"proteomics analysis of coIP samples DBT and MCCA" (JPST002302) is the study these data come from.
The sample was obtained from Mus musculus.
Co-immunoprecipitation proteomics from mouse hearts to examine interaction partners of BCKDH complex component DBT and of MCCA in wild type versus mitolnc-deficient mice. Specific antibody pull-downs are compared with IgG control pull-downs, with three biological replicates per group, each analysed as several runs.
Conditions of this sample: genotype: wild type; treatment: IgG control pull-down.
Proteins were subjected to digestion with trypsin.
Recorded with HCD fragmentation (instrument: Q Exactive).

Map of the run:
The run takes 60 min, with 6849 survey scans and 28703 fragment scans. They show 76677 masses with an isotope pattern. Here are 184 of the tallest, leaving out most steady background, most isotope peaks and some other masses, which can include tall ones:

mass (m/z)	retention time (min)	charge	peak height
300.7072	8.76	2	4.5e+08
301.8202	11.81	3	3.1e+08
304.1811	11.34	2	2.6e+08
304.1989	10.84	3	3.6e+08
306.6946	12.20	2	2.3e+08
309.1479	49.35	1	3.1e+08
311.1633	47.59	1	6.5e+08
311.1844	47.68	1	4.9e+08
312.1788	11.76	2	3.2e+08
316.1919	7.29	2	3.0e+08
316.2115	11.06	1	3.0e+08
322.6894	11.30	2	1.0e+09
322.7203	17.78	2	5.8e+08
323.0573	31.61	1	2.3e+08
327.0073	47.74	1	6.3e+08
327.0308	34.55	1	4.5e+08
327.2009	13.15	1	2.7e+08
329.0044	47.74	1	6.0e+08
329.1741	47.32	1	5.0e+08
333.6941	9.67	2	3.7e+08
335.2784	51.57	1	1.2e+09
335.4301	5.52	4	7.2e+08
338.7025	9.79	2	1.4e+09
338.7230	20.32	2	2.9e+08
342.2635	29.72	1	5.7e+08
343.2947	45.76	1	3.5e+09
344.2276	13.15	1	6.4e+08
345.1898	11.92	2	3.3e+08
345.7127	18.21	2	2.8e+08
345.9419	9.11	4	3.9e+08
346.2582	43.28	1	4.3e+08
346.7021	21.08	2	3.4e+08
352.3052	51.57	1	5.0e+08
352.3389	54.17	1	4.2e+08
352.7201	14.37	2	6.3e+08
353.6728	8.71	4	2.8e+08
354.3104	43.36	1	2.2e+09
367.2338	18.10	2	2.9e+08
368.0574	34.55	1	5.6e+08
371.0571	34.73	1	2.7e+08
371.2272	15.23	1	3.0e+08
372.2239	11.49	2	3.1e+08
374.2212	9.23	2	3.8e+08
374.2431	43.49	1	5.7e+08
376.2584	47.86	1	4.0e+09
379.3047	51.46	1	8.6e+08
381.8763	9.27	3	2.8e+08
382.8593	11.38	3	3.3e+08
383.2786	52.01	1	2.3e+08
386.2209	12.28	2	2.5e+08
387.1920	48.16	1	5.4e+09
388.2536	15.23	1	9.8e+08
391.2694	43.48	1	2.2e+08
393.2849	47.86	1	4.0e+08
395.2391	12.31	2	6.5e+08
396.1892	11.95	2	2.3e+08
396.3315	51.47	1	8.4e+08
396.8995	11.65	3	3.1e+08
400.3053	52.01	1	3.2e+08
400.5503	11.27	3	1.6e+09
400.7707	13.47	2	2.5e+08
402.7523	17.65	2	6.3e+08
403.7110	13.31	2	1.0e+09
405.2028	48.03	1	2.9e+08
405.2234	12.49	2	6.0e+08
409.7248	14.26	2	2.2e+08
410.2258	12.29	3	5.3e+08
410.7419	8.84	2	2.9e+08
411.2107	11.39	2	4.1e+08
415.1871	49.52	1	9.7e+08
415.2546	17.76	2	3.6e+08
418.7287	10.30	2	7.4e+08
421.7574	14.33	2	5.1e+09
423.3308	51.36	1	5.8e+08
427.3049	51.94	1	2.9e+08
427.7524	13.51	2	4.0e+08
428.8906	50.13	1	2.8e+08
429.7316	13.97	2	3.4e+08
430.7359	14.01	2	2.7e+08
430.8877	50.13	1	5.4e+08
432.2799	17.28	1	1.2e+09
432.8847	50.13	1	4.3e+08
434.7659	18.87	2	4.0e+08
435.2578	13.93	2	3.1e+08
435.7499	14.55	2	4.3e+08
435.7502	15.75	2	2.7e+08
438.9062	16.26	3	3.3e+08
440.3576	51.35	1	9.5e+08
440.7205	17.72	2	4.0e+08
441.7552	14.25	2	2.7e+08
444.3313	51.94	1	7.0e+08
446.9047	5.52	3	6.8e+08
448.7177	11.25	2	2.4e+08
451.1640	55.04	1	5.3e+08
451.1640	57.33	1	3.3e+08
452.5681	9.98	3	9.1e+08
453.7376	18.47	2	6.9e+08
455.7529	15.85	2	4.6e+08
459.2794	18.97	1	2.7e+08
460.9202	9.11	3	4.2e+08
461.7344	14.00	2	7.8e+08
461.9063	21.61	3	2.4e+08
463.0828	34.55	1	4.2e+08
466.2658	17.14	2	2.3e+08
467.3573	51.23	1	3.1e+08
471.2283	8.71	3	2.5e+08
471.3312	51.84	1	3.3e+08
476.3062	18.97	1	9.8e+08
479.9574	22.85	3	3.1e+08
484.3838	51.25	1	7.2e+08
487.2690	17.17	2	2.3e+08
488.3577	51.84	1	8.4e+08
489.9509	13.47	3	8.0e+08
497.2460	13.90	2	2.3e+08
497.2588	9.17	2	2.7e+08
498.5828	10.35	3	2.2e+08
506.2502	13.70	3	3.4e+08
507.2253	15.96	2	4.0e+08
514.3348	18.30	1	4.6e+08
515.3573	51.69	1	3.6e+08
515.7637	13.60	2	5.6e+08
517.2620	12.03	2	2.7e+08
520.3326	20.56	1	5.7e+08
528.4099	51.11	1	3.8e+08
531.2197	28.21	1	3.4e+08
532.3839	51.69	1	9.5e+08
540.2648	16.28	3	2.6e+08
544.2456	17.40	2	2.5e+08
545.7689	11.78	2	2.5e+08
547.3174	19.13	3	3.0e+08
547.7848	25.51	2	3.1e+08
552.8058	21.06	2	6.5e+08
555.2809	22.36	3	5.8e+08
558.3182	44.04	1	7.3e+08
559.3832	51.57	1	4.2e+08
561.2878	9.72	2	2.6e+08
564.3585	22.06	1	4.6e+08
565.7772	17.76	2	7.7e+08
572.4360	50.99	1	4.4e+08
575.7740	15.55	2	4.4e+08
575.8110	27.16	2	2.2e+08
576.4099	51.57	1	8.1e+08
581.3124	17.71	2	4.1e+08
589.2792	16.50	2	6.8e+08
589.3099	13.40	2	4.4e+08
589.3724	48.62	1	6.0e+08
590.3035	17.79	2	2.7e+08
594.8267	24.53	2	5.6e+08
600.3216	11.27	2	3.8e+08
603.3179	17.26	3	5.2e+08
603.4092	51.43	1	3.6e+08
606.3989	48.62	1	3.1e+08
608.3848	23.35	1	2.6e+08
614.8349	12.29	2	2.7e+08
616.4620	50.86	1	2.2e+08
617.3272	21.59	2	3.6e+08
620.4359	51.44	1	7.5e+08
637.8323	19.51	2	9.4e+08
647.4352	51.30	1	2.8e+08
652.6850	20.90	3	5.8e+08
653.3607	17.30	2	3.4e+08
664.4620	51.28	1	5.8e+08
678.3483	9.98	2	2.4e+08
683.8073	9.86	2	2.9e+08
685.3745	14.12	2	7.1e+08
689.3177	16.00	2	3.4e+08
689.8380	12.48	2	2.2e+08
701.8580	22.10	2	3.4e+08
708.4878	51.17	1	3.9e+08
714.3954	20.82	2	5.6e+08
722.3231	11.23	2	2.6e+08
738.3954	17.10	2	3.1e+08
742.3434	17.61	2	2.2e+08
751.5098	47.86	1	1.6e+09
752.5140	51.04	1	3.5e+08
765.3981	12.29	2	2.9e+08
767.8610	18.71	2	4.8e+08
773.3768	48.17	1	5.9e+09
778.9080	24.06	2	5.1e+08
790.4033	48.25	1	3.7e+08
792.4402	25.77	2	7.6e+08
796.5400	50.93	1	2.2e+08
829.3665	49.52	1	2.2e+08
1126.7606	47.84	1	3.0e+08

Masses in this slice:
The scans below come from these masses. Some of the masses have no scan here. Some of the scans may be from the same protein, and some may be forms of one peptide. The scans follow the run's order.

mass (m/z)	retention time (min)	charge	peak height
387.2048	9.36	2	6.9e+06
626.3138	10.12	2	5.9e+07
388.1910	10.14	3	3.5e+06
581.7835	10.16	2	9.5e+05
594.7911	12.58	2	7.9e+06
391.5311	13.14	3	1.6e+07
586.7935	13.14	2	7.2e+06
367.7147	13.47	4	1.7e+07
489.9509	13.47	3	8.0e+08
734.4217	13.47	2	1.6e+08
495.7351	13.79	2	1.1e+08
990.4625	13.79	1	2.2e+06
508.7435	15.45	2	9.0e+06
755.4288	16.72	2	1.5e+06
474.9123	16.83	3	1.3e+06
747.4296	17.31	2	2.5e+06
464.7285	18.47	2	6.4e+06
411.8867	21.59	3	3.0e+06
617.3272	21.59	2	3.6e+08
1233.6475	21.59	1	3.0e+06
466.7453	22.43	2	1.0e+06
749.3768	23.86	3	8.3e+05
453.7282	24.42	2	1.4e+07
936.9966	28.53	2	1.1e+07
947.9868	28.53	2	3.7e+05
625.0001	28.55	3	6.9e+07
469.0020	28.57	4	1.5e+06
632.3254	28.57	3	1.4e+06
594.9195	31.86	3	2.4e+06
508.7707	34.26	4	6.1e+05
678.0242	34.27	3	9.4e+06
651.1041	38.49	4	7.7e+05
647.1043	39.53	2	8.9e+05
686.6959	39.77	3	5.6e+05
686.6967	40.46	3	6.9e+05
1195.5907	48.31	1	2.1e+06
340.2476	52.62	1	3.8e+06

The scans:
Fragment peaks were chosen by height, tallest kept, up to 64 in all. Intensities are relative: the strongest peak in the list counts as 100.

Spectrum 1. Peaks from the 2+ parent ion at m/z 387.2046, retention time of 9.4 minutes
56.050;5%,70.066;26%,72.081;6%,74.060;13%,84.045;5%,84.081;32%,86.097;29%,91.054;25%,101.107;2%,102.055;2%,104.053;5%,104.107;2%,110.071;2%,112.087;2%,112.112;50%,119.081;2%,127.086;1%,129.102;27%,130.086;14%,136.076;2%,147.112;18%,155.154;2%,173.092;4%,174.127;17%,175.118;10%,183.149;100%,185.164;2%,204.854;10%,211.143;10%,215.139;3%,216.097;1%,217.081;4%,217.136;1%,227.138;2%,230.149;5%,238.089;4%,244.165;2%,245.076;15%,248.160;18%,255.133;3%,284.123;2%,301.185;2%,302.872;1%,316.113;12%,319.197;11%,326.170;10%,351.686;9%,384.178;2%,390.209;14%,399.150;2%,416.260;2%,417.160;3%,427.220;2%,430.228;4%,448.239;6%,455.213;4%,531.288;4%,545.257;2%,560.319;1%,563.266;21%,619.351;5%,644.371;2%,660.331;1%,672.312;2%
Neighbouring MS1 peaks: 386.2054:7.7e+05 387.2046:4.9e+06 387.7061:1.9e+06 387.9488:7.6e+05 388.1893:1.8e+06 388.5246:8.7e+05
Interpretation: [Delta:H(2)C(2)]-ALDEATK
ID confidence: 85%
Close rivals: another sequence or form (15%)
From: Medium-chain specific acyl-CoA dehydrogenase, mitochondrial (Acadm, P45952)
Marked peaks: a1 = 70.066 | immonium T = 74.060 | immonium E-H2O = 84.045 | immonium K-NH3 = 84.081 | immonium L/I = 86.097 | immonium K = 101.107 | immonium E = 102.055 | y1-H2O = 129.102 | y1-NH3 = 130.086 | y1 = 147.112 | int AT = 173.092 | a2 = 183.149 | b2 = 211.143 | int DE-CO = 217.081 | y2-H2O = 230.149 | int DE = 245.076 | y2 = 248.160 | y3-H2O = 301.185 | int DEA = 316.113 | y3 = 319.197 | b3 = 326.170 | int DEAT = 417.160 | a4 = 427.220 | y4-H2O = 430.228 | y4 = 448.239 | b4 = 455.213 | y5-H2O = 545.257 | y5 = 563.266

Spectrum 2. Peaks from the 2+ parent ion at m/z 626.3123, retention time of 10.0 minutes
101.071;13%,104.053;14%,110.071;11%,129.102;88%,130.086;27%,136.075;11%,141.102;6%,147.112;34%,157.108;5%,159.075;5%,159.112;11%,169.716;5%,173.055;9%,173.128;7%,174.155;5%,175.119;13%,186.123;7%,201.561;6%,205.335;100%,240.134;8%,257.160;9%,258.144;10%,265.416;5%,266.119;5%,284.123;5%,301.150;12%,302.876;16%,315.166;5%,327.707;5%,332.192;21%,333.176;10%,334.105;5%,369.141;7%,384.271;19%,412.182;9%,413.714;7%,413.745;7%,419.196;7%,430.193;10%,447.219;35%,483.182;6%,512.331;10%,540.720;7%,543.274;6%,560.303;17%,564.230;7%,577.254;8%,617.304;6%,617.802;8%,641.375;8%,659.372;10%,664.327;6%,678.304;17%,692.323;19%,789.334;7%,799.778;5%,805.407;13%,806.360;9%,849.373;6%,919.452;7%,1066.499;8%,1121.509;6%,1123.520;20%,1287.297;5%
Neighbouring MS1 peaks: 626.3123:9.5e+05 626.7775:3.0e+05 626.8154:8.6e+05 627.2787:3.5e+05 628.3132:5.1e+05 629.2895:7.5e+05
Interpretation: KGDEYVIN[Deamidated]GQK
ID confidence: 70%
Close rivals: KGDEYVINGQ[Deamidated]K (25%)
The site of the modification is ambiguous.
From: Medium-chain specific acyl-CoA dehydrogenase, mitochondrial (Acadm, P45952)
Marked peaks, taking the likeliest candidate: immonium Q = 101.071 | y1-H2O = 129.102 | y1-NH3 = 130.086 | immonium Y = 136.075 | y1 = 147.112 | b2 = 186.123 | y2-H2O = 257.160 | y2-NH3 = 258.144 | b3-NH3 = 284.123 | b3 = 301.150 | y3-NH3 = 315.166 | y3 = 332.192 | b4-H2O = 412.182 | b4 = 430.193 | y4 = 447.219 | y5-NH3 = 543.274 | y5 = 560.303 | p-H2O 2+ = 617.304 | p-NH3 2+ = 617.802 | y6 = 659.372 | a6 = 664.327 | b6 = 692.323 | b7 = 805.407 | y9 = 1066.499 | y10 = 1123.520

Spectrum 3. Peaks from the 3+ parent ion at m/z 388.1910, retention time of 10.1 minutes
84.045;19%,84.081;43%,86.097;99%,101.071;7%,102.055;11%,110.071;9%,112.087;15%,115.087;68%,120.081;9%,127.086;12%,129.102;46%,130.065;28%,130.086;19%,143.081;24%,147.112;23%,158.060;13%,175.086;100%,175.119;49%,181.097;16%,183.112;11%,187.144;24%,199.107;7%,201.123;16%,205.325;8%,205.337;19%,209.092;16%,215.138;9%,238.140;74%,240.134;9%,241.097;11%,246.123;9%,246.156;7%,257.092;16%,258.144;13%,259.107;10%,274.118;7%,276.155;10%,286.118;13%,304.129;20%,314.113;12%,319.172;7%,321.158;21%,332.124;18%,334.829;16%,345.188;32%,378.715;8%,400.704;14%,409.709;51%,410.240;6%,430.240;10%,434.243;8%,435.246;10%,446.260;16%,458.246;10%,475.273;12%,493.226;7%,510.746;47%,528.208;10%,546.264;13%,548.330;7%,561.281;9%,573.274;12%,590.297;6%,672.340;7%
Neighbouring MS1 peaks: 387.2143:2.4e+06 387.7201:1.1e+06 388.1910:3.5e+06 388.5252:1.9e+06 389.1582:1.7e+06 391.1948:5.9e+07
Interpretation: AAW[Oxidation]EVDSGRR
ID confidence: 90%
From: Medium-chain specific acyl-CoA dehydrogenase, mitochondrial (Acadm, P45952)
Marked peaks: immonium E-H2O = 84.045 | immonium E = 102.055 | immonium R-NH3 = 112.087 | a2 = 115.087 | b2 = 143.081 | y1 = 175.119 | y4 2+ = 238.140 | y6 2+ = 345.188 | y7-H2O 2+ = 400.704 | y7 2+ = 409.709 | y4-NH3 = 458.246 | y4 = 475.273 | y8 2+ = 510.746 | y9 2+ = 546.264 | y5 = 590.297 | y6-NH3 = 672.340

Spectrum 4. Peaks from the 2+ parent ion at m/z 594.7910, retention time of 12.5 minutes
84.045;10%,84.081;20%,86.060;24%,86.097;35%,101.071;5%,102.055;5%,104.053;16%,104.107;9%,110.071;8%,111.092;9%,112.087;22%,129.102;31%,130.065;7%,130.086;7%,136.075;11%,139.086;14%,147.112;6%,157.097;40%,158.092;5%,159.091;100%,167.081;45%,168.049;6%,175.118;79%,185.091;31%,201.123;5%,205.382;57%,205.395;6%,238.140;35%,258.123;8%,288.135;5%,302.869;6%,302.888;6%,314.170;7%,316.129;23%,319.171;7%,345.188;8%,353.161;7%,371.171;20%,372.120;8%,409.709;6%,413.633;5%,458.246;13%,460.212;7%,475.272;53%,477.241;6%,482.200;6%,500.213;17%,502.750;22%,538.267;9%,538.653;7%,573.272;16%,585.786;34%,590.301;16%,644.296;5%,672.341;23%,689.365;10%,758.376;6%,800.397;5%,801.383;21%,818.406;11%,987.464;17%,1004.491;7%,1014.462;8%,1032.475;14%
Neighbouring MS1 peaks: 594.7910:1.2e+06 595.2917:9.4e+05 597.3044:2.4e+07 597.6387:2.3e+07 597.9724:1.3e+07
Relative to scan 3, this peptide measures about 26.02 Da heavier. Shared peaks include that scan's y1, y4, y5, y6 2+ and y7 2+.
Interpretation: [Acetyl]-AAWEVDSGRR
ID confidence: 90%
From: Medium-chain specific acyl-CoA dehydrogenase, mitochondrial (Acadm, P45952)
Marked peaks: immonium E-H2O = 84.045 | a1 = 86.060 | immonium E = 102.055 | immonium R-NH3 = 112.087 | a2 = 157.097 | y1-NH3 = 158.092 | immonium W = 159.091 | b2-H2O = 167.081 | y1 = 175.118 | b2 = 185.091 | int AW = 258.123 | int WE-CO = 288.135 | int WE = 316.129 | y6 2+ = 345.188 | b3-H2O = 353.161 | b3 = 371.171 | y7 2+ = 409.709 | y4-NH3 = 458.246 | y4 = 475.272 | b4-H2O = 482.200 | b4 = 500.213 | y8 2+ = 502.750 | y9 2+ = 538.267 | y5-NH3 = 573.272 | p-H2O 2+ = 585.786 | y5 = 590.301 | y6-NH3 = 672.341 | y6 = 689.365 | y7-H2O = 800.397 | y7-NH3 = 801.383 | y7 = 818.406 | y8-NH3 = 987.464 | y8 = 1004.491 | b9 = 1014.462

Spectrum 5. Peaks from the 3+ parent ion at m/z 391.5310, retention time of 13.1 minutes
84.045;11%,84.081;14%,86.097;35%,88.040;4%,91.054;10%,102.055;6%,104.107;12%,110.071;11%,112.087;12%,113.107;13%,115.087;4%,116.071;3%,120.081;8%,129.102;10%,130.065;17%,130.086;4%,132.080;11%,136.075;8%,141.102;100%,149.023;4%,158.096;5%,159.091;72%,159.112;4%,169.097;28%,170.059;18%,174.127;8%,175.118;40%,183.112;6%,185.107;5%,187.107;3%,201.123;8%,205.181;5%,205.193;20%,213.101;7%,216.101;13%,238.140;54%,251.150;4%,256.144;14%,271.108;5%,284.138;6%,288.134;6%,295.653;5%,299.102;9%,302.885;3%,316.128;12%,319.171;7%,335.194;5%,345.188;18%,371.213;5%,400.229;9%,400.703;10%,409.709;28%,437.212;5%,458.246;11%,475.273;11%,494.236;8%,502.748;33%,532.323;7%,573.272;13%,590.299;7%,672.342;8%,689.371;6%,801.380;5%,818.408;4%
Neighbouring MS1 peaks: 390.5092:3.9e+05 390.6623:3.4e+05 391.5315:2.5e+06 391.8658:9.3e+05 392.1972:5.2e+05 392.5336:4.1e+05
Compared with scan 3, this peptide measures about 10.02 Da heavier. Shared peaks include scan 3's y1, y4, y4 2+, y5, y6 2+ and y7 2+.
Interpretation: [Delta:H(2)C(2)]-AAWEVDSGRR
ID confidence: 85%
Close rivals: another sequence or form (15%)
From: Medium-chain specific acyl-CoA dehydrogenase, mitochondrial (Acadm, P45952)
Marked peaks: immonium E-H2O = 84.045 | immonium D = 88.040 | immonium E = 102.055 | immonium R-NH3 = 112.087 | a2 = 141.102 | immonium W = 159.091 | b2 = 169.097 | y1 = 175.118 | y4 2+ = 238.140 | int WE-CO = 288.134 | y5 2+ = 295.653 | int WE = 316.128 | y6 2+ = 345.188 | y3-NH3 = 371.213 | y7-H2O 2+ = 400.703 | y7 2+ = 409.709 | y4-NH3 = 458.246 | y4 = 475.273 | y8-NH3 2+ = 494.236 | y8 2+ = 502.748 | y5-NH3 = 573.272 | y5 = 590.299 | y6-NH3 = 672.342 | y6 = 689.371 | y7-NH3 = 801.380 | y7 = 818.408

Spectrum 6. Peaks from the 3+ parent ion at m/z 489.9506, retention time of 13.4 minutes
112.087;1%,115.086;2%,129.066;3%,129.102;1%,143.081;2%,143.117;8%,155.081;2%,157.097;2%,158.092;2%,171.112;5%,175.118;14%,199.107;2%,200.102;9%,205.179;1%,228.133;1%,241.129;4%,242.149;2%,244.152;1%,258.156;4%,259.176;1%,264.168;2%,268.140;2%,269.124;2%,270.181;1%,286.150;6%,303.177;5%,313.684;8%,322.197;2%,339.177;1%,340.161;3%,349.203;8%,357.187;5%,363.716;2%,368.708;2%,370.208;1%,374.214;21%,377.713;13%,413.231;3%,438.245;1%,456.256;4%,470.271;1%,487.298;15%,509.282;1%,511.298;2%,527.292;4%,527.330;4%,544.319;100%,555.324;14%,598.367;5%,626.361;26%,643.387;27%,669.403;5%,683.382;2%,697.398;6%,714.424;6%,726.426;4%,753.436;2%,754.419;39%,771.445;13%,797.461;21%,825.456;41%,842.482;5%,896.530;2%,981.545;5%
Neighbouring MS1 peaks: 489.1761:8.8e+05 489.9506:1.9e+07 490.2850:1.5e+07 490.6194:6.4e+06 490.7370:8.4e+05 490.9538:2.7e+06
Interpretation: TRPTVAAGAVGLAQR
ID confidence: 99%
From: Medium-chain specific acyl-CoA dehydrogenase, mitochondrial (Acadm, P45952)
Marked peaks: immonium R-NH3 = 112.087 | int AA-CO = 115.086 | int AG = 129.066 | int VG-CO = 129.102 | int AA = 143.081 | int VA-CO = 143.117 | int VG = 157.097 | y1-NH3 = 158.092 | int VA = 171.112 | y1 = 175.118 | int PT = 199.107 | int AQ = 200.102 | int GAV = 228.133 | b2-NH3 = 241.129 | int VAA = 242.149 | y4 2+ = 244.152 | b2 = 258.156 | int VGL = 270.181 | y2-NH3 = 286.150 | y2 = 303.177 | b6 2+ = 313.684 | y6 2+ = 322.197 | b7 2+ = 349.203 | y3-NH3 = 357.187 | b8-H2O 2+ = 368.708 | int GLAQ = 370.208 | y3 = 374.214 | b8 2+ = 377.713 | b9 2+ = 413.231 | b4-H2O = 438.245 | b4 = 456.256 | y4-NH3 = 470.271 | y4 = 487.298 | y5-NH3 = 527.292 | a5 = 527.330 | y5 = 544.319 | b5 = 555.324 | a6 = 598.367 | b6 = 626.361 | y6 = 643.387 | a7 = 669.403 | b7 = 697.398 | y7 = 714.424 | a8 = 726.426 | b8 = 754.419 | y8 = 771.445 | a9 = 797.461 | b9 = 825.456 | y9 = 842.482 | b11 = 981.545

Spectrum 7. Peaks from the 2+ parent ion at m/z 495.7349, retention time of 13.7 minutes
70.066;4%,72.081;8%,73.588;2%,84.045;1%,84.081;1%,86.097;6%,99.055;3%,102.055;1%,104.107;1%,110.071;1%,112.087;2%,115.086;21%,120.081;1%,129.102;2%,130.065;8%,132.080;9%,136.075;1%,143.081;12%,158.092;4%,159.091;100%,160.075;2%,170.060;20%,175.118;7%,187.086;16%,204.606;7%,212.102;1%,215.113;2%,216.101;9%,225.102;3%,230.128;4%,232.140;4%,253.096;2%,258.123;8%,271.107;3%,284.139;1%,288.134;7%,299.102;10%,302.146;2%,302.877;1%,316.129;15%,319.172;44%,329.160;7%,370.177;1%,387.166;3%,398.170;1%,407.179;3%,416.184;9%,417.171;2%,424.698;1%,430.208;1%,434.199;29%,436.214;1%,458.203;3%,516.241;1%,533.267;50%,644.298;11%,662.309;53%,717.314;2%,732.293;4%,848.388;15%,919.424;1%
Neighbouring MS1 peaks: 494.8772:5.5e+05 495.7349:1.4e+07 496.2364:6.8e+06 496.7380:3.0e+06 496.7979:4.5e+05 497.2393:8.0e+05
Compared with scan 3, this peptide measures about 172.10 Da lighter. Shared peaks include scan 3's b2 and y1. Moved by the same mass, divided by the ion's charge: scan 3's y8 2+ to 424.698 (y7 2+ here).
Interpretation: AAWEVDSGR
ID confidence: 99%
From: Medium-chain specific acyl-CoA dehydrogenase, mitochondrial (Acadm, P45952)
Marked peaks: immonium V = 72.081 | immonium E-H2O = 84.045 | immonium E = 102.055 | immonium R-NH3 = 112.087 | a2 = 115.086 | b2 = 143.081 | y1-NH3 = 158.092 | immonium W = 159.091 | y1 = 175.118 | y2-NH3 = 215.113 | int AW-CO = 230.128 | y2 = 232.140 | int AW = 258.123 | int WE-CO = 288.134 | y3-NH3 = 302.146 | int WE = 316.129 | y3 = 319.172 | b3 = 329.160 | int AWE = 387.166 | y4-H2O = 416.184 | y4-NH3 = 417.171 | y7 2+ = 424.698 | a4 = 430.208 | y4 = 434.199 | b4 = 458.203 | y5-NH3 = 516.241 | y5 = 533.267 | y6-H2O = 644.298 | y6 = 662.309 | y7 = 848.388 | y8 = 919.424

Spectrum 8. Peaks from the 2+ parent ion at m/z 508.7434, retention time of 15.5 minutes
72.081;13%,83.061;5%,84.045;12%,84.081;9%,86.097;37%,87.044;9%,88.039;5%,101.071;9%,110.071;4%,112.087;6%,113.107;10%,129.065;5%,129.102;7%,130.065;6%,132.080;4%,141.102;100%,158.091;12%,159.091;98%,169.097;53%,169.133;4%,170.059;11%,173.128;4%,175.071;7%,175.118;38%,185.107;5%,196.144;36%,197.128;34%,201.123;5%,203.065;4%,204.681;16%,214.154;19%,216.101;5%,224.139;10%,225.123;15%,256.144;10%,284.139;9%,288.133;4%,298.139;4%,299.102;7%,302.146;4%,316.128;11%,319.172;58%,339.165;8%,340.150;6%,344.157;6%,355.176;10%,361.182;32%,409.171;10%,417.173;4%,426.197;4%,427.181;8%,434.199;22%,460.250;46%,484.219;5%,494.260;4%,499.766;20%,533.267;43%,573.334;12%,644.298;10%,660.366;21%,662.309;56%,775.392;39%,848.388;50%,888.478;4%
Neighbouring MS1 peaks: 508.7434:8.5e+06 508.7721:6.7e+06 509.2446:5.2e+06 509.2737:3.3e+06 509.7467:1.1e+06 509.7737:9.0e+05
Compared with scan 7, this peptide measures about 26.02 Da heavier. The peaks in common include scan 7's y1, y3, y4, y5, y6 and y7. Moved by the same mass: scan 7's b2 to 169.097, b3 to 355.176, b4 to 484.219.
Interpretation: [Delta:H(2)C(2)]-AAWEVDSGR
ID confidence: 85%
Close rivals: another sequence or form (15%)
From: Medium-chain specific acyl-CoA dehydrogenase, mitochondrial (Acadm, P45952)
Marked peaks: immonium V = 72.081 | immonium E-H2O = 84.045 | immonium D = 88.039 | immonium R-NH3 = 112.087 | a2 = 141.102 | y1-NH3 = 158.091 | immonium W = 159.091 | b2 = 169.097 | int DS-CO = 175.071 | y1 = 175.118 | int DS = 203.065 | int WE-CO = 288.133 | y3-NH3 = 302.146 | int WE = 316.128 | y3 = 319.172 | b3 = 355.176 | y4-NH3 = 417.173 | y4 = 434.199 | b4 = 484.219 | y5 = 533.267 | y6-H2O = 644.298 | y6 = 662.309 | y7 = 848.388

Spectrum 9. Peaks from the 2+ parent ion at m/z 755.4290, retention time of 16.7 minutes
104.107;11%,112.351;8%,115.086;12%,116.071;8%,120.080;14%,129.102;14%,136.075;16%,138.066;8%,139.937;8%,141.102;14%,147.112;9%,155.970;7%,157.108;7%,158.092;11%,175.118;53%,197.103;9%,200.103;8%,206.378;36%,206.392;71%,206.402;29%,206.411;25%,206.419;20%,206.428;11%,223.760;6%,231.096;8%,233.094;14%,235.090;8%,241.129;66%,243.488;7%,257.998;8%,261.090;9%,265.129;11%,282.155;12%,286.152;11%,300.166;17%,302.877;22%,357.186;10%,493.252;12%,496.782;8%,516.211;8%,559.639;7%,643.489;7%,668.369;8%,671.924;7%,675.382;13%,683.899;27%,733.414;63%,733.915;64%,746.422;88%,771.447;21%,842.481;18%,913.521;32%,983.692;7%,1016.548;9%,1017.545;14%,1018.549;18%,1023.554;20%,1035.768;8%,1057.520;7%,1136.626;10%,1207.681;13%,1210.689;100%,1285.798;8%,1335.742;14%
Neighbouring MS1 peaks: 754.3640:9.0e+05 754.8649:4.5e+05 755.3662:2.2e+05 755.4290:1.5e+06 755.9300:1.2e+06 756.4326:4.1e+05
Against scan 6, the neutral mass is about 42.01 Da heavier. Shared peaks include that scan's y1, y8 and y9. Shifted by that mass: scan 6's b2 to 300.166, b6 to 668.369, b11 to 1023.554.
Interpretation: [Acetyl]-TRPTVAAGAVGLAQR
ID confidence: 70%
Close rivals: another sequence or form (30%)
From: Medium-chain specific acyl-CoA dehydrogenase, mitochondrial (Acadm, P45952), if the peptide is right
Marked peaks: a1 = 116.071 | y1-H2O = 157.108 | y1-NH3 = 158.092 | y1 = 175.118 | int AAG = 200.103 | b2-H2O = 282.155 | y2-NH3 = 286.152 | b2 = 300.166 | y3-NH3 = 357.186 | b6 = 668.369 | y14-NH3 2+ = 675.382 | y14 2+ = 683.899 | p-H2O 2+ = 746.422 | y8 = 771.447 | y9 = 842.481 | y10 = 913.521 | b11 = 1023.554 | b13 = 1207.681 | y13 = 1210.689 | b14 = 1335.742

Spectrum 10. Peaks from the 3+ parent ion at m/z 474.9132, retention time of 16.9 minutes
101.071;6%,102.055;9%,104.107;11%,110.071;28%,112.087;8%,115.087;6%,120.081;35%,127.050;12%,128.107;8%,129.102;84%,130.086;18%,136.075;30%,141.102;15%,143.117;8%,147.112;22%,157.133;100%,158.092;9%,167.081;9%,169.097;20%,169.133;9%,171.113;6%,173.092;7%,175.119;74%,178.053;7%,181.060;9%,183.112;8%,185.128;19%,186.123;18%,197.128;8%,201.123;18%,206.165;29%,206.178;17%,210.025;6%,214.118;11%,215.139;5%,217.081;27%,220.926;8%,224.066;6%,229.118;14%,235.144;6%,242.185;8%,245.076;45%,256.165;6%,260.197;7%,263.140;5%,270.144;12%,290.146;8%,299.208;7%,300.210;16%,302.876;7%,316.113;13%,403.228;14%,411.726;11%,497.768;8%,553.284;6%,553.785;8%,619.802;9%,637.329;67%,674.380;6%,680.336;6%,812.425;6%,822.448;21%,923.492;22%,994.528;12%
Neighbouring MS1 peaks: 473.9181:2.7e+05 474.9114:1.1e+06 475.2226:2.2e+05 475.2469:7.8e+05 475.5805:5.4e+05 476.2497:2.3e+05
Interpretation: ALDEATK[Carbamidomethyl]YALDR
ID confidence: 90%
From: Medium-chain specific acyl-CoA dehydrogenase, mitochondrial (Acadm, P45952)
Marked peaks: immonium E = 102.055 | immonium R-NH3 = 112.087 | immonium Y = 136.075 | a2 = 157.133 | y1-NH3 = 158.092 | y1 = 175.119 | b2 = 185.128 | y2 = 290.146 | int DEA = 316.113 | y3 = 403.228 | y6 2+ = 411.726 | y8 2+ = 497.768 | y9-H2O 2+ = 553.284 | y9-H2O 2+ M+1 = 553.785 | y10 2+ = 619.802 | y5 = 637.329 | y6 = 822.448 | y7 = 923.492 | y8 = 994.528

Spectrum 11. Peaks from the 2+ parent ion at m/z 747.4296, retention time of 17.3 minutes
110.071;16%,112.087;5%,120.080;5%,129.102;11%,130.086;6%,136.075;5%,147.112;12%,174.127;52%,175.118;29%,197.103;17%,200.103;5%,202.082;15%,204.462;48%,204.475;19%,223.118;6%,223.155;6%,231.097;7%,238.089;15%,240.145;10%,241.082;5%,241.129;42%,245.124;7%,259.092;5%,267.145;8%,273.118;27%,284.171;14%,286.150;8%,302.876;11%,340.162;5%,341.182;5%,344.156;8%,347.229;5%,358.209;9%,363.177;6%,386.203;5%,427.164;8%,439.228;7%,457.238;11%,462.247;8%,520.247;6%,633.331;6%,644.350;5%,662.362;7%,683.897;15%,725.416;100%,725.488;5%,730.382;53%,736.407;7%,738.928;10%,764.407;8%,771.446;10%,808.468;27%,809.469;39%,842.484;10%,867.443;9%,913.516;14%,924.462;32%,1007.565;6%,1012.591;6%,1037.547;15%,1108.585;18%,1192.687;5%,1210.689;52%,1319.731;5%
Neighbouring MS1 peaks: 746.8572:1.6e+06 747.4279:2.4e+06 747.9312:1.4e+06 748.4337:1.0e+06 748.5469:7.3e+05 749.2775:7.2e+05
Against scan 6, the neutral mass is about 26.01 Da heavier. The peaks in common include scan 6's y1, y8 and y9. Moved by the same mass: that scan's b2 to 284.171, b11 to 1007.565.
Interpretation: [Delta:H(2)C(2)]-TRPTVAAGAVGLAQR
ID confidence: 80%
Close rivals: another sequence or form (20%)
From: Medium-chain specific acyl-CoA dehydrogenase, mitochondrial (Acadm, P45952), if the peptide is right
Marked peaks: immonium R-NH3 = 112.087 | y1 = 175.118 | int AAG = 200.103 | b2-NH3 = 267.145 | b2 = 284.171 | y2-NH3 = 286.150 | y14 2+ = 683.897 | y8 = 771.446 | y9 = 842.484 | y10 = 913.516 | b11 = 1007.565 | y11 = 1012.591 | y13-H2O = 1192.687 | y13 = 1210.689 | b14 = 1319.731

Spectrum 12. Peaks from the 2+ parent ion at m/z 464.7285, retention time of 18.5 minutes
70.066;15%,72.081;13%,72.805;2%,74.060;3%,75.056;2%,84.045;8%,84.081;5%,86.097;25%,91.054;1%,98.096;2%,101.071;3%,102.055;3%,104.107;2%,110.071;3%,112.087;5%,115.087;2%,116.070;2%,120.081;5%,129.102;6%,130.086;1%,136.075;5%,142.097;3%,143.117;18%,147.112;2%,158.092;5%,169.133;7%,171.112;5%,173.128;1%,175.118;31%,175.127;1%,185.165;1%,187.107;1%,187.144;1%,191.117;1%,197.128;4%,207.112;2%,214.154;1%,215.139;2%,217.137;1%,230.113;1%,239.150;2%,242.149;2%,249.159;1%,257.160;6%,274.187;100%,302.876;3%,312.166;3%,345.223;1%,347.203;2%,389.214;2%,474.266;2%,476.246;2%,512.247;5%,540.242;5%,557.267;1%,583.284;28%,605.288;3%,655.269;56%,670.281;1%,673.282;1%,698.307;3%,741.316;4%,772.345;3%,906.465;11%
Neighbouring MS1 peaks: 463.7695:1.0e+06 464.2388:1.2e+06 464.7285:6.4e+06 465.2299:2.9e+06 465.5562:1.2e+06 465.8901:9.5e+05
Interpretation: GIAFEDVR with a sodium ion in place of a proton (+21.982 Da); the site is not settled
ID confidence: 90%
From: Medium-chain specific acyl-CoA dehydrogenase, mitochondrial (Acadm, P45952)
Marked peaks: immonium V = 72.081 | immonium L/I = 86.097 | immonium R-NH3 = 112.087 | immonium F = 120.081 | a2 = 143.117 | y1-NH3 = 158.092 | b2 = 171.112 | y1 = 175.118 | a3 = 214.154 | b3 = 242.149 | y2-NH3 = 257.160 | y2 = 274.187 | b4 = 389.214 | a5 = 512.247 | b5 = 540.242 | b6 = 655.269 | y5-NH3 = 670.281 | y6-NH3 = 741.316

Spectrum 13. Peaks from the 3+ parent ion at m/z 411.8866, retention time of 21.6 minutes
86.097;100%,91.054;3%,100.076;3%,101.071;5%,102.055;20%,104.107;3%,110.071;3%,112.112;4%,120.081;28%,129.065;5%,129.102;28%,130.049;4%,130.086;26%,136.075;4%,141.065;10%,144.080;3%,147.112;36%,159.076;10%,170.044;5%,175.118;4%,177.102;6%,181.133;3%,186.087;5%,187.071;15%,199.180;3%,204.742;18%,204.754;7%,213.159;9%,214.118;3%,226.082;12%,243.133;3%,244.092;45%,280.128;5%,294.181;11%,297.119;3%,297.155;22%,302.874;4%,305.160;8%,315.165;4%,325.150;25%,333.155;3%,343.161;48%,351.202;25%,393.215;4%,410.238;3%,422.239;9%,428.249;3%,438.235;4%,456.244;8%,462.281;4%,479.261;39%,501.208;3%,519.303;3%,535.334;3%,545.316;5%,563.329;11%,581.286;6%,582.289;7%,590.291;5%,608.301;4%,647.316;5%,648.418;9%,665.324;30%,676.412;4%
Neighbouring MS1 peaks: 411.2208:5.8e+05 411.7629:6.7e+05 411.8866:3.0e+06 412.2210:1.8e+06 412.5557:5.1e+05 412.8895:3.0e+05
Interpretation: ENVLIGEGAGFK
ID confidence: 99%
From: Medium-chain specific acyl-CoA dehydrogenase, mitochondrial (Acadm, P45952)
Marked peaks: immonium L/I = 86.097 | int GA-CO = 101.071 | a1 = 102.055 | immonium F = 120.081 | int GA = 129.065 | y1-H2O = 129.102 | y1-NH3 = 130.086 | y1 = 147.112 | int GE-CO = 159.076 | int GAG = 186.087 | int GE = 187.071 | int VL = 213.159 | int NV = 214.118 | b2-H2O = 226.082 | b2 = 244.092 | y2 = 294.181 | a3 = 315.165 | b3-H2O = 325.150 | int GAGF = 333.155 | b3 = 343.161 | y3 = 351.202 | y4 = 422.239 | a4 = 428.249 | b4-H2O = 438.235 | b4 = 456.244 | y5 = 479.261 | y6-H2O = 590.291 | y6 = 608.301 | y7-H2O = 647.316 | y7 = 665.324

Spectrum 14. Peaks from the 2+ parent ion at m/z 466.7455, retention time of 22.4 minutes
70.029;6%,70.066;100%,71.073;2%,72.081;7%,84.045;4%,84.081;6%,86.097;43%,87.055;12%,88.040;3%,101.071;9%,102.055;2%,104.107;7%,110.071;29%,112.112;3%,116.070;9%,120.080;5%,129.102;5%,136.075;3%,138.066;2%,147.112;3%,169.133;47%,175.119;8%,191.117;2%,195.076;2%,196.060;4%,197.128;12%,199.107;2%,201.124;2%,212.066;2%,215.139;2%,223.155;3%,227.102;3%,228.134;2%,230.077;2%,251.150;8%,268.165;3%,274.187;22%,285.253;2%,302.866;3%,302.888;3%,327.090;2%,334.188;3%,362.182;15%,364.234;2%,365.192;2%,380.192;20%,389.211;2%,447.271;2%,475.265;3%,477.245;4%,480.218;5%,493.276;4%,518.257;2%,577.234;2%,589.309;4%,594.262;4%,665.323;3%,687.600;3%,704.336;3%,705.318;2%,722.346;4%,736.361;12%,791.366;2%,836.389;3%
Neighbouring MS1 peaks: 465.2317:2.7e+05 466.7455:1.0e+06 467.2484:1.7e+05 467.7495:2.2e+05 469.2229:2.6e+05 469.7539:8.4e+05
Interpretation: [Delta:H(2)C(2)]-GIAFEDVR
ID confidence: 85%
Close rivals: another sequence or form (15%)
From: Medium-chain specific acyl-CoA dehydrogenase, mitochondrial (Acadm, P45952)
Marked peaks: immonium V = 72.081 | b1 = 84.045 | immonium L/I = 86.097 | immonium D = 88.040 | immonium E = 102.055 | immonium F = 120.080 | a2 = 169.133 | y1 = 175.119 | b2 = 197.128 | b3 = 268.165 | y2 = 274.187 | y3 = 389.211 | y4 = 518.257 | y5 = 665.323 | y6 = 736.361

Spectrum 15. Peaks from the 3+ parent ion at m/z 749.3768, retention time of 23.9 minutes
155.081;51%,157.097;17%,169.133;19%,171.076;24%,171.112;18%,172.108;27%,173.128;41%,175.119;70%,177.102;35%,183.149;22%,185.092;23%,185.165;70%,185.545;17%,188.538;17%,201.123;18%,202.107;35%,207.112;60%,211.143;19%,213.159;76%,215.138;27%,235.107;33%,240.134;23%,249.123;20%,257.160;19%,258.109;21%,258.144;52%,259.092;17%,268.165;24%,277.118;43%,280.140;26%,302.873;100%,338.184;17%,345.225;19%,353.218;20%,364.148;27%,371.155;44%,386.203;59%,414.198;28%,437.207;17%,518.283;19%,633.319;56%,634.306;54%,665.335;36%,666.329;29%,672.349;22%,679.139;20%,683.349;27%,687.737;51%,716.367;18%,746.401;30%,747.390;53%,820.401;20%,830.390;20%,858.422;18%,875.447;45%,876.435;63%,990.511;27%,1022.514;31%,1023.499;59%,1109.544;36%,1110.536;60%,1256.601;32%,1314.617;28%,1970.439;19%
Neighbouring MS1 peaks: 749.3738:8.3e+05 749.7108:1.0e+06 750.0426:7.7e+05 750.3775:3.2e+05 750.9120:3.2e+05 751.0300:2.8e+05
Interpretation: AAHKQEPGLGFSFELTEQ[Deamidated]QK
ID confidence: 45%
Close rivals: AAHKQEPGLGFSFELTEQQK via the M+1 peak (20%); AAHKQEPGLGFSFELTEQQ[Deamidated]K (5%); another sequence or form (30%)
From: Medium-chain specific acyl-CoA dehydrogenase, mitochondrial (Acadm, P45952), if the peptide is right
Marked peaks, taking the likeliest candidate: y2-H2O = 257.160 | y2-NH3 = 258.144 | int PGL = 268.165 | b3 = 280.140 | int SFE = 364.148 | y3-H2O = 386.203 | b5-H2O = 518.283 | y5 = 634.306 | b6 = 665.335 | y6 = 747.390 | y7-H2O = 858.422 | y7 = 876.435 | y8 = 1023.499 | y9 = 1110.536 | y11 = 1314.617

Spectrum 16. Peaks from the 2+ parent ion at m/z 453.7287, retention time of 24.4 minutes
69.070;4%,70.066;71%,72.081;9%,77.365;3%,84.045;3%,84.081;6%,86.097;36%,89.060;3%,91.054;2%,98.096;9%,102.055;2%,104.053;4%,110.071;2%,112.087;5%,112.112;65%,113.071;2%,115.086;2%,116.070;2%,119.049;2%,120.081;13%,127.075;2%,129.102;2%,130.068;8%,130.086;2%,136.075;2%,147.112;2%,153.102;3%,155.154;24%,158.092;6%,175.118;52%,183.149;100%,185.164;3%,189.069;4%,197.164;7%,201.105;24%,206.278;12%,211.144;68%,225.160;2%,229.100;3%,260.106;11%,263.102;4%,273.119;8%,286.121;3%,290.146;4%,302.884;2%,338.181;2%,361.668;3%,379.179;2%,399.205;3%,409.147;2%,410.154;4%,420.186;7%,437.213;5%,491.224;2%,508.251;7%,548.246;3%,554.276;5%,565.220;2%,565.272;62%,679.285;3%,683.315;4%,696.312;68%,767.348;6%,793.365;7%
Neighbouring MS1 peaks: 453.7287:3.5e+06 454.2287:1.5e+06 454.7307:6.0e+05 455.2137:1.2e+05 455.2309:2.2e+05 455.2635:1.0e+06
Interpretation: [Delta:H(2)C(2)]-IAMGAFDR
ID confidence: 85%
Close rivals: another sequence or form (15%)
From: Medium-chain specific acyl-CoA dehydrogenase, mitochondrial (Acadm, P45952)
Marked peaks: immonium L/I = 86.097 | immonium M = 104.053 | immonium R-NH3 = 112.087 | a1 = 112.112 | immonium F = 120.081 | y1-NH3 = 158.092 | y1 = 175.118 | a2 = 183.149 | int MG = 189.069 | b2 = 211.144 | int AMG = 260.106 | int FD = 263.102 | y2-NH3 = 273.119 | y2 = 290.146 | b4 = 399.205 | y3-NH3 = 420.186 | y3 = 437.213 | y4-NH3 = 491.224 | y4 = 508.251 | y5-NH3 = 548.246 | y5 = 565.272 | y6-NH3 = 679.285 | y6 = 696.312 | y7 = 767.348

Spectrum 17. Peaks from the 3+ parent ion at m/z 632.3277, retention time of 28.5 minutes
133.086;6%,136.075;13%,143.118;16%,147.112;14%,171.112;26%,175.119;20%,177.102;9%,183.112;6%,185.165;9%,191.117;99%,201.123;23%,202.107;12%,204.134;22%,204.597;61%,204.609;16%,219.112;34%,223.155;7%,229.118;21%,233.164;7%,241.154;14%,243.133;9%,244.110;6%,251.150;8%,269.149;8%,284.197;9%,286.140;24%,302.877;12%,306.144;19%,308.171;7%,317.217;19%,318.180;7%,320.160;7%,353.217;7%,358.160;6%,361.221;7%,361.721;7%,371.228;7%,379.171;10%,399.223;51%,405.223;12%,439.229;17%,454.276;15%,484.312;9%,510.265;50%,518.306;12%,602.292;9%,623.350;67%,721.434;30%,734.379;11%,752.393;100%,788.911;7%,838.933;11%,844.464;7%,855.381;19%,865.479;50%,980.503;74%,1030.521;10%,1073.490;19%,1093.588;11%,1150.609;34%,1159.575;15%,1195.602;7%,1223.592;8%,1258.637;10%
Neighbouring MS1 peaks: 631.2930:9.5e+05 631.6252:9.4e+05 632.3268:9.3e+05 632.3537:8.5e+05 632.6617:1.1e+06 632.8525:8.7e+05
Interpretation: AFTGFIVEADTPGIHIGK plus a sodium ion in place of a proton (+21.982 Da), site not determined
ID confidence: 90%
From: Medium-chain specific acyl-CoA dehydrogenase, mitochondrial (Acadm, P45952)
Marked peaks: y1 = 147.112 | a2 = 191.117 | y2 = 204.134 | b2 = 219.112 | int FTG = 306.144 | int GIH = 308.171 | y3 = 317.217 | int GFI = 318.180 | b3 = 320.160 | y7 2+ = 361.221 | int PGIH = 405.223 | y4 = 454.276 | int PGIHI = 518.306 | y7 = 721.434 | y16 2+ = 838.933 | y10 = 1030.521 | b10 = 1073.490 | y11 = 1159.575 | y12 = 1258.637

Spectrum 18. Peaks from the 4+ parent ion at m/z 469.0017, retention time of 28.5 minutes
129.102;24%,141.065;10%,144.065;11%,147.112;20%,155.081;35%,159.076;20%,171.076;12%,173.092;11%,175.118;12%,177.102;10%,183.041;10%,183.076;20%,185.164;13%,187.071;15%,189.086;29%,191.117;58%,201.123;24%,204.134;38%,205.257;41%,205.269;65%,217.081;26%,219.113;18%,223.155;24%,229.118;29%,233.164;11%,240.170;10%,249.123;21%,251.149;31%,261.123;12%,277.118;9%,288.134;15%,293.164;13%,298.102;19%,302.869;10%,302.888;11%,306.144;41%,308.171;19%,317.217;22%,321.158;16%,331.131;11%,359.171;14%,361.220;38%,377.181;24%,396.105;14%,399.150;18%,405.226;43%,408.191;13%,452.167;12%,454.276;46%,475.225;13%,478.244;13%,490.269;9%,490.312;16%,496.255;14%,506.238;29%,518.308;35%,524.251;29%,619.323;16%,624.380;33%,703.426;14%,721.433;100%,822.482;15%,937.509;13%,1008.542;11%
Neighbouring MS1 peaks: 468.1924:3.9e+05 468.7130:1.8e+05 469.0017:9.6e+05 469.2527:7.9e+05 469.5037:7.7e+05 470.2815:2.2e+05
Relative to scan 17, the neutral mass is about 21.98 Da lighter. The peaks in common include that scan's b2, y1, y2, y3, y4, y7 and y7 2+. Shifted by that mass: scan 17's y10 to 1008.542.
Interpretation: AFTGFIVEADTPGIHIGK
ID confidence: 99%
From: Medium-chain specific acyl-CoA dehydrogenase, mitochondrial (Acadm, P45952)
Marked peaks: y1-H2O = 129.102 | y1 = 147.112 | a2 = 191.117 | y2 = 204.134 | b2 = 219.113 | int FTG-H2O = 288.134 | int FTG = 306.144 | int GIH = 308.171 | y3 = 317.217 | b4-H2O = 359.171 | y7 2+ = 361.220 | b4 = 377.181 | int PGIH = 405.226 | y4 = 454.276 | a5 = 496.255 | b5-H2O = 506.238 | int PGIHI = 518.308 | b5 = 524.251 | b6-H2O = 619.323 | y6 = 624.380 | y7 = 721.433 | y8 = 822.482 | y9 = 937.509 | y10 = 1008.542

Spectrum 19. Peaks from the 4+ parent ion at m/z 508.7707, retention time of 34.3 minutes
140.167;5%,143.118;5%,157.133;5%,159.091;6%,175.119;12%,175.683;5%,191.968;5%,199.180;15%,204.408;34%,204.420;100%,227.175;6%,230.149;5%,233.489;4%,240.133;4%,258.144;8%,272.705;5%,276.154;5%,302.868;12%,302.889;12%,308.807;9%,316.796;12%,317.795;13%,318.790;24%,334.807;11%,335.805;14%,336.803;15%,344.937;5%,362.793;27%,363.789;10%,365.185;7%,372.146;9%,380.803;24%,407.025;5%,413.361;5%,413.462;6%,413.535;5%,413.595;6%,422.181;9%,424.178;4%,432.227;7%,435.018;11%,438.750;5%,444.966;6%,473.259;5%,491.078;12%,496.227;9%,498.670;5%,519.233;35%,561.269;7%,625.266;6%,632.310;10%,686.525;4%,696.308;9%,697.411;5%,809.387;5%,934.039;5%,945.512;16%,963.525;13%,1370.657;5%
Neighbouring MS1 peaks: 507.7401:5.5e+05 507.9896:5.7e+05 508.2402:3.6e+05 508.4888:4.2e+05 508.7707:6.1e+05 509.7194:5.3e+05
Interpretation: LLVEHQGVSFLLAEMAM[Oxidation]K
ID confidence: 85%
Close rivals: another sequence or form (15%)
From: Medium-chain specific acyl-CoA dehydrogenase, mitochondrial (Acadm, P45952)
Marked peaks: a2 = 199.180 | b2 = 227.175 | y2-CH4SO = 230.149 | y3 = 365.185 | y4-CH4SO = 432.227 | b8 2+ = 438.750 | b9-H2O 2+ = 473.259 | y4 = 496.227 | y5-CH4SO = 561.269 | y5 = 625.266 | y6-CH4SO = 632.310 | y6 = 696.308 | y7 = 809.387 | b9-H2O = 945.512 | b9 = 963.525

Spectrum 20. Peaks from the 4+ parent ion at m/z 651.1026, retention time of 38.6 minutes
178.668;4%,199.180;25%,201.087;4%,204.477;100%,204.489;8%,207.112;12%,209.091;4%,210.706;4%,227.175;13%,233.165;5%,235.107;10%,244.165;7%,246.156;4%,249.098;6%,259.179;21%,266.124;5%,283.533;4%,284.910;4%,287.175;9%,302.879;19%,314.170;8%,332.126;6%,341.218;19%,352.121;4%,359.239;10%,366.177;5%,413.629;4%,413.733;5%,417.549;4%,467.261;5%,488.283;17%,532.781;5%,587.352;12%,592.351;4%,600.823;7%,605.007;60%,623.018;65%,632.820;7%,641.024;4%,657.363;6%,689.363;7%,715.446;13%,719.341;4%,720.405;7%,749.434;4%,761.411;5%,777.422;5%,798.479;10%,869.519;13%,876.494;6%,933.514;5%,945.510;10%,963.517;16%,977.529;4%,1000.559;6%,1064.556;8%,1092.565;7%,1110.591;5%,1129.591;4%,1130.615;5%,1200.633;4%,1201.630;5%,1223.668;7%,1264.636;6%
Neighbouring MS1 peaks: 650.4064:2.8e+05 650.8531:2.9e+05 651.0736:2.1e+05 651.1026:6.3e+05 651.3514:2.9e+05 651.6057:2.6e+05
Interpretation: LLVEHQGVSFLLAEMAM[Oxidation]KVELAR via the M+1 peak
ID confidence: 98%
From: Medium-chain specific acyl-CoA dehydrogenase, mitochondrial (Acadm, P45952)
Marked peaks: a2 = 199.180 | b2 = 227.175 | y2 = 246.156 | int LAE = 314.170 | int AEM = 332.126 | y3 = 359.239 | int VEH = 366.177 | y8 2+ = 467.261 | y4 = 488.283 | y9 2+ = 532.781 | y5 = 587.352 | b5 = 592.351 | y11-CH4SO 2+ = 600.823 | y11 2+ = 632.820 | y12-CH4SO 2+ = 657.363 | y12 2+ = 689.363 | y6 = 715.446 | b6 = 720.405 | b7 = 777.422 | y7-CH4SO = 798.479 | y8-CH4SO = 869.519 | b8 = 876.494 | y8 = 933.514 | b9-H2O = 945.510 | b9 = 963.517 | y9-CH4SO = 1000.559 | y9 = 1064.556 | b10 = 1110.591 | y11-CH4SO = 1200.633 | y11-CH4SO M+1 = 1201.630 | b11 = 1223.668 | y11 = 1264.636

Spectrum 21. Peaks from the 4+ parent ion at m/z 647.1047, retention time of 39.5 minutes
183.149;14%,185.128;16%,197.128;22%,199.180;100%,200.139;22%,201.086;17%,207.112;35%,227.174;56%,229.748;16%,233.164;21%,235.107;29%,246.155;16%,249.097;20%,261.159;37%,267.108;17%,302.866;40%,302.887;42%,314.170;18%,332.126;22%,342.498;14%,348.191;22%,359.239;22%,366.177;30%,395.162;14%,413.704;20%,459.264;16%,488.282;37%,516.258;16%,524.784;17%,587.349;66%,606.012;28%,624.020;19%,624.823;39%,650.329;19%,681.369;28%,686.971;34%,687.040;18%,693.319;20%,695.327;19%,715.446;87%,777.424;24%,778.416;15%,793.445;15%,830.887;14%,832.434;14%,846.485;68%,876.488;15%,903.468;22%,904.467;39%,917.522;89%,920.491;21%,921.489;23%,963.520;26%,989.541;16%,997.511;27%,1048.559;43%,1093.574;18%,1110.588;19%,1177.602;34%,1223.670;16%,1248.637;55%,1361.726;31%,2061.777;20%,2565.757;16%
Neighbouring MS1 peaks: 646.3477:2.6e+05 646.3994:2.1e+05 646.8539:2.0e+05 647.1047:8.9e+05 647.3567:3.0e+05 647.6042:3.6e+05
Interpretation: LLVEHQGVSFLLAEMAMKVELAR via the M+1 peak
ID confidence: 99%
From: Medium-chain specific acyl-CoA dehydrogenase, mitochondrial (Acadm, P45952)
Marked peaks: int LA = 185.128 | a2 = 199.180 | int AE = 201.086 | int SF-CO = 207.112 | b2 = 227.174 | int FL-CO = 233.164 | int SF = 235.107 | y2 = 246.155 | int EH-H2O = 249.097 | int FL = 261.159 | int EH = 267.108 | int LAE = 314.170 | int AEM = 332.126 | int SFL = 348.191 | y3 = 359.239 | int VEH = 366.177 | y8 2+ = 459.264 | y4 = 488.282 | y9 2+ = 524.784 | y5 = 587.349 | y11 2+ = 624.823 | y12 2+ = 681.369 | y6 = 715.446 | b7 = 777.424 | y7 = 846.485 | b8 = 876.488 | y8 = 917.522 | b9 = 963.520 | y9 = 1048.559 | b10-NH3 = 1093.574 | b10 = 1110.588 | y10 = 1177.602 | b11 = 1223.670 | y11 = 1248.637 | y12 = 1361.726

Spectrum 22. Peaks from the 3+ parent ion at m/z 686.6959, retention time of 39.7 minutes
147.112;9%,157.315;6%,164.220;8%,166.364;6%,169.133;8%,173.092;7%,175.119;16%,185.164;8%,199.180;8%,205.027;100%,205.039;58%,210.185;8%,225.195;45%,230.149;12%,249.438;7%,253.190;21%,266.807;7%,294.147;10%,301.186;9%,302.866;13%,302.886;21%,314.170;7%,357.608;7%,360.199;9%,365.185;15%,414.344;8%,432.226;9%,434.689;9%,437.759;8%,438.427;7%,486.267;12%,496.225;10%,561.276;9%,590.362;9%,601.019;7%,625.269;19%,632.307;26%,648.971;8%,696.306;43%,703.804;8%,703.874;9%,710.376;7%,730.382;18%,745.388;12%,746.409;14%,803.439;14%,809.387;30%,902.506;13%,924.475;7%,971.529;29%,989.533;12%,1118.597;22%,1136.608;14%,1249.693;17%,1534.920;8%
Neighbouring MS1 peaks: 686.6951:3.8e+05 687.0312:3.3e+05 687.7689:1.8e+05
Relative to scan 19, this peptide measures about 26.01 Da heavier. The peaks in common include scan 19's y3, y4, y5, y6 and y7. Shifted by that mass: that scan's b2 to 253.190, b9 to 989.533.
Interpretation: [Delta:H(2)C(2)]-LLVEHQGVSFLLAEMAM[Oxidation]K
ID confidence: 85%
Close rivals: another sequence or form (15%)
From: Medium-chain specific acyl-CoA dehydrogenase, mitochondrial (Acadm, P45952)
Marked peaks: y1 = 147.112 | a2 = 225.195 | y2-CH4SO = 230.149 | b2 = 253.190 | y2 = 294.147 | y3-CH4SO = 301.186 | int LAE = 314.170 | y3 = 365.185 | y4-CH4SO = 432.226 | b9-H2O 2+ = 486.267 | y4 = 496.225 | y5 = 625.269 | y6-CH4SO = 632.307 | y6 = 696.306 | y7-CH4SO = 745.388 | b7 = 803.439 | y7 = 809.387 | b8 = 902.506 | b9-H2O = 971.529 | b9 = 989.533 | b10-H2O = 1118.597 | b10 = 1136.608 | b11 = 1249.693

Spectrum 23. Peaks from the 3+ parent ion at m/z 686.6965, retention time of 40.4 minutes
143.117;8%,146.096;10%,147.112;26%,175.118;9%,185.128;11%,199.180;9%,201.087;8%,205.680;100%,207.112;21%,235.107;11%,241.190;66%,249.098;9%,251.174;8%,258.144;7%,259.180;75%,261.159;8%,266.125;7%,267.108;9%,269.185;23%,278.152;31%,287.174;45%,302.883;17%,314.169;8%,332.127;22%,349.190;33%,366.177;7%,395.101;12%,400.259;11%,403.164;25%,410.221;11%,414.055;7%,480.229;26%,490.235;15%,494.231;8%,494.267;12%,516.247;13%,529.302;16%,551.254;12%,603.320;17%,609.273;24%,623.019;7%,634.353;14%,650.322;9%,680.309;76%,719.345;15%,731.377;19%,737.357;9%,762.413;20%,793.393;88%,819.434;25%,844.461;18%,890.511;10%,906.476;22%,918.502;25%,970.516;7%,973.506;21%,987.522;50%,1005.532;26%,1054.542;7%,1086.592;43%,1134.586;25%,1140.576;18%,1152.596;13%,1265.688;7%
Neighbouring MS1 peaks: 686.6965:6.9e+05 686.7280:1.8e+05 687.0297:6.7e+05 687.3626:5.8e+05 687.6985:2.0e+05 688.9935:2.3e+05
Interpretation: [Acetyl]-LLVEHQGVSFLLAEMAMK
ID confidence: 80%
Close rivals: another sequence or form (20%)
From: Medium-chain specific acyl-CoA dehydrogenase, mitochondrial (Acadm, P45952), if the peptide is right
Marked peaks: y1 = 147.112 | int LA = 185.128 | int AE = 201.087 | int SF-CO = 207.112 | int SF = 235.107 | a2 = 241.190 | int EH-H2O = 249.098 | b2-H2O = 251.174 | int FL = 261.159 | int HQ = 266.125 | int EH = 267.108 | b2 = 269.185 | y2 = 278.152 | int LAE = 314.169 | int AEM = 332.127 | y3 = 349.190 | int VEH = 366.177 | int AEMA = 403.164 | b7 2+ = 410.221 | y4 = 480.229 | int VEHQ = 494.231 | b9-H2O 2+ = 494.267 | y5 = 609.273 | b5 = 634.353 | y6 = 680.309 | b6 = 762.413 | y7 = 793.393 | b7 = 819.434 | a8 = 890.511 | y8 = 906.476 | b8 = 918.502 | b9-H2O = 987.522 | b9 = 1005.532 | b10-H2O = 1134.586 | y10 = 1140.576 | b10 = 1152.596 | b11 = 1265.688

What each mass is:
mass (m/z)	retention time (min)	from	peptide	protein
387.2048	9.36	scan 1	[Delta:H(2)C(2)]-ALDEATK	Acadm
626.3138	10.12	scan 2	KGDEYVIN[Deamidated]GQK (site uncertain)	Acadm
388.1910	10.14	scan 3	AAW[Oxidation]EVDSGRR	Acadm
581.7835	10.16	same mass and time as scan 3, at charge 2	AAW[Oxidation]EVDSGRR	Acadm
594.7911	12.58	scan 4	[Acetyl]-AAWEVDSGRR	Acadm
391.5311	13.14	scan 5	[Delta:H(2)C(2)]-AAWEVDSGRR	Acadm
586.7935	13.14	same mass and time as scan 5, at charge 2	[Delta:H(2)C(2)]-AAWEVDSGRR	Acadm
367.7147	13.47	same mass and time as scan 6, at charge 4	TRPTVAAGAVGLAQR	Acadm
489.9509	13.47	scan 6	TRPTVAAGAVGLAQR	Acadm
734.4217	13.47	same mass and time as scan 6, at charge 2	TRPTVAAGAVGLAQR	Acadm
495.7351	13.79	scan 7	AAWEVDSGR	Acadm
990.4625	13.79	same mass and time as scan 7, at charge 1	AAWEVDSGR	Acadm
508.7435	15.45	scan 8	[Delta:H(2)C(2)]-AAWEVDSGR	Acadm
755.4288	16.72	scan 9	[Acetyl]-TRPTVAAGAVGLAQR (uncertain)	Acadm, if the peptide is right
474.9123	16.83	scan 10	ALDEATK[Carbamidomethyl]YALDR	Acadm
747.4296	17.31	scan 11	[Delta:H(2)C(2)]-TRPTVAAGAVGLAQR (uncertain)	Acadm, if the peptide is right
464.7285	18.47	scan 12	GIAFEDVR plus a sodium ion in place of a proton (+21.982 Da), site not determined	Acadm
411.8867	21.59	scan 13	ENVLIGEGAGFK	Acadm
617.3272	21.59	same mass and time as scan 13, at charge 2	ENVLIGEGAGFK	Acadm
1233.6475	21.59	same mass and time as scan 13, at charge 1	ENVLIGEGAGFK	Acadm
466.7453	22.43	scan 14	[Delta:H(2)C(2)]-GIAFEDVR	Acadm
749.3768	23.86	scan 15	AAHKQEPGLGFSFELTEQ[Deamidated]QK (only a guess)	Acadm, if the peptide is right
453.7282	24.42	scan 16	[Delta:H(2)C(2)]-IAMGAFDR	Acadm
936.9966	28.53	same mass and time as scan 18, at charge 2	AFTGFIVEADTPGIHIGK	Acadm
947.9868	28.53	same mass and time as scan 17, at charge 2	AFTGFIVEADTPGIHIGK plus a sodium ion in place of a proton (+21.982 Da), site not determined	Acadm
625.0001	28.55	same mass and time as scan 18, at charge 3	AFTGFIVEADTPGIHIGK	Acadm
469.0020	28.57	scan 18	AFTGFIVEADTPGIHIGK	Acadm
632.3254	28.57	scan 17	AFTGFIVEADTPGIHIGK with a sodium ion in place of a proton (+21.982 Da); the site is not settled	Acadm
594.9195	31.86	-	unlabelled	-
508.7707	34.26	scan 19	LLVEHQGVSFLLAEMAM[Oxidation]K	Acadm
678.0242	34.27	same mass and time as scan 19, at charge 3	LLVEHQGVSFLLAEMAM[Oxidation]K	Acadm
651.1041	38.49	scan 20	LLVEHQGVSFLLAEMAM[Oxidation]KVELAR via the M+1 peak	Acadm
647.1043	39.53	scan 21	LLVEHQGVSFLLAEMAMKVELAR via the M+1 peak	Acadm
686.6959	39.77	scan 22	[Delta:H(2)C(2)]-LLVEHQGVSFLLAEMAM[Oxidation]K	Acadm
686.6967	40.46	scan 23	[Acetyl]-LLVEHQGVSFLLAEMAMK (uncertain)	Acadm, if the peptide is right
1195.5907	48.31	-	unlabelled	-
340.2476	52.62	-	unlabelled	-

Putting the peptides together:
- Scans 1, 2, 3, 4, 5, 6, 7, 8, 10, 12, 13, 14, 16, 17, 18, 19, 20, 21 and 22: 12 peptides of Medium-chain specific acyl-CoA dehydrogenase, mitochondrial (Acadm, P45952). These scans cover residues 179-189, 218-235, 249-256, 260-306, 312-334 and 340-349 of its 421 residues. Scans 9, 11, 15 and 23 may belong here too.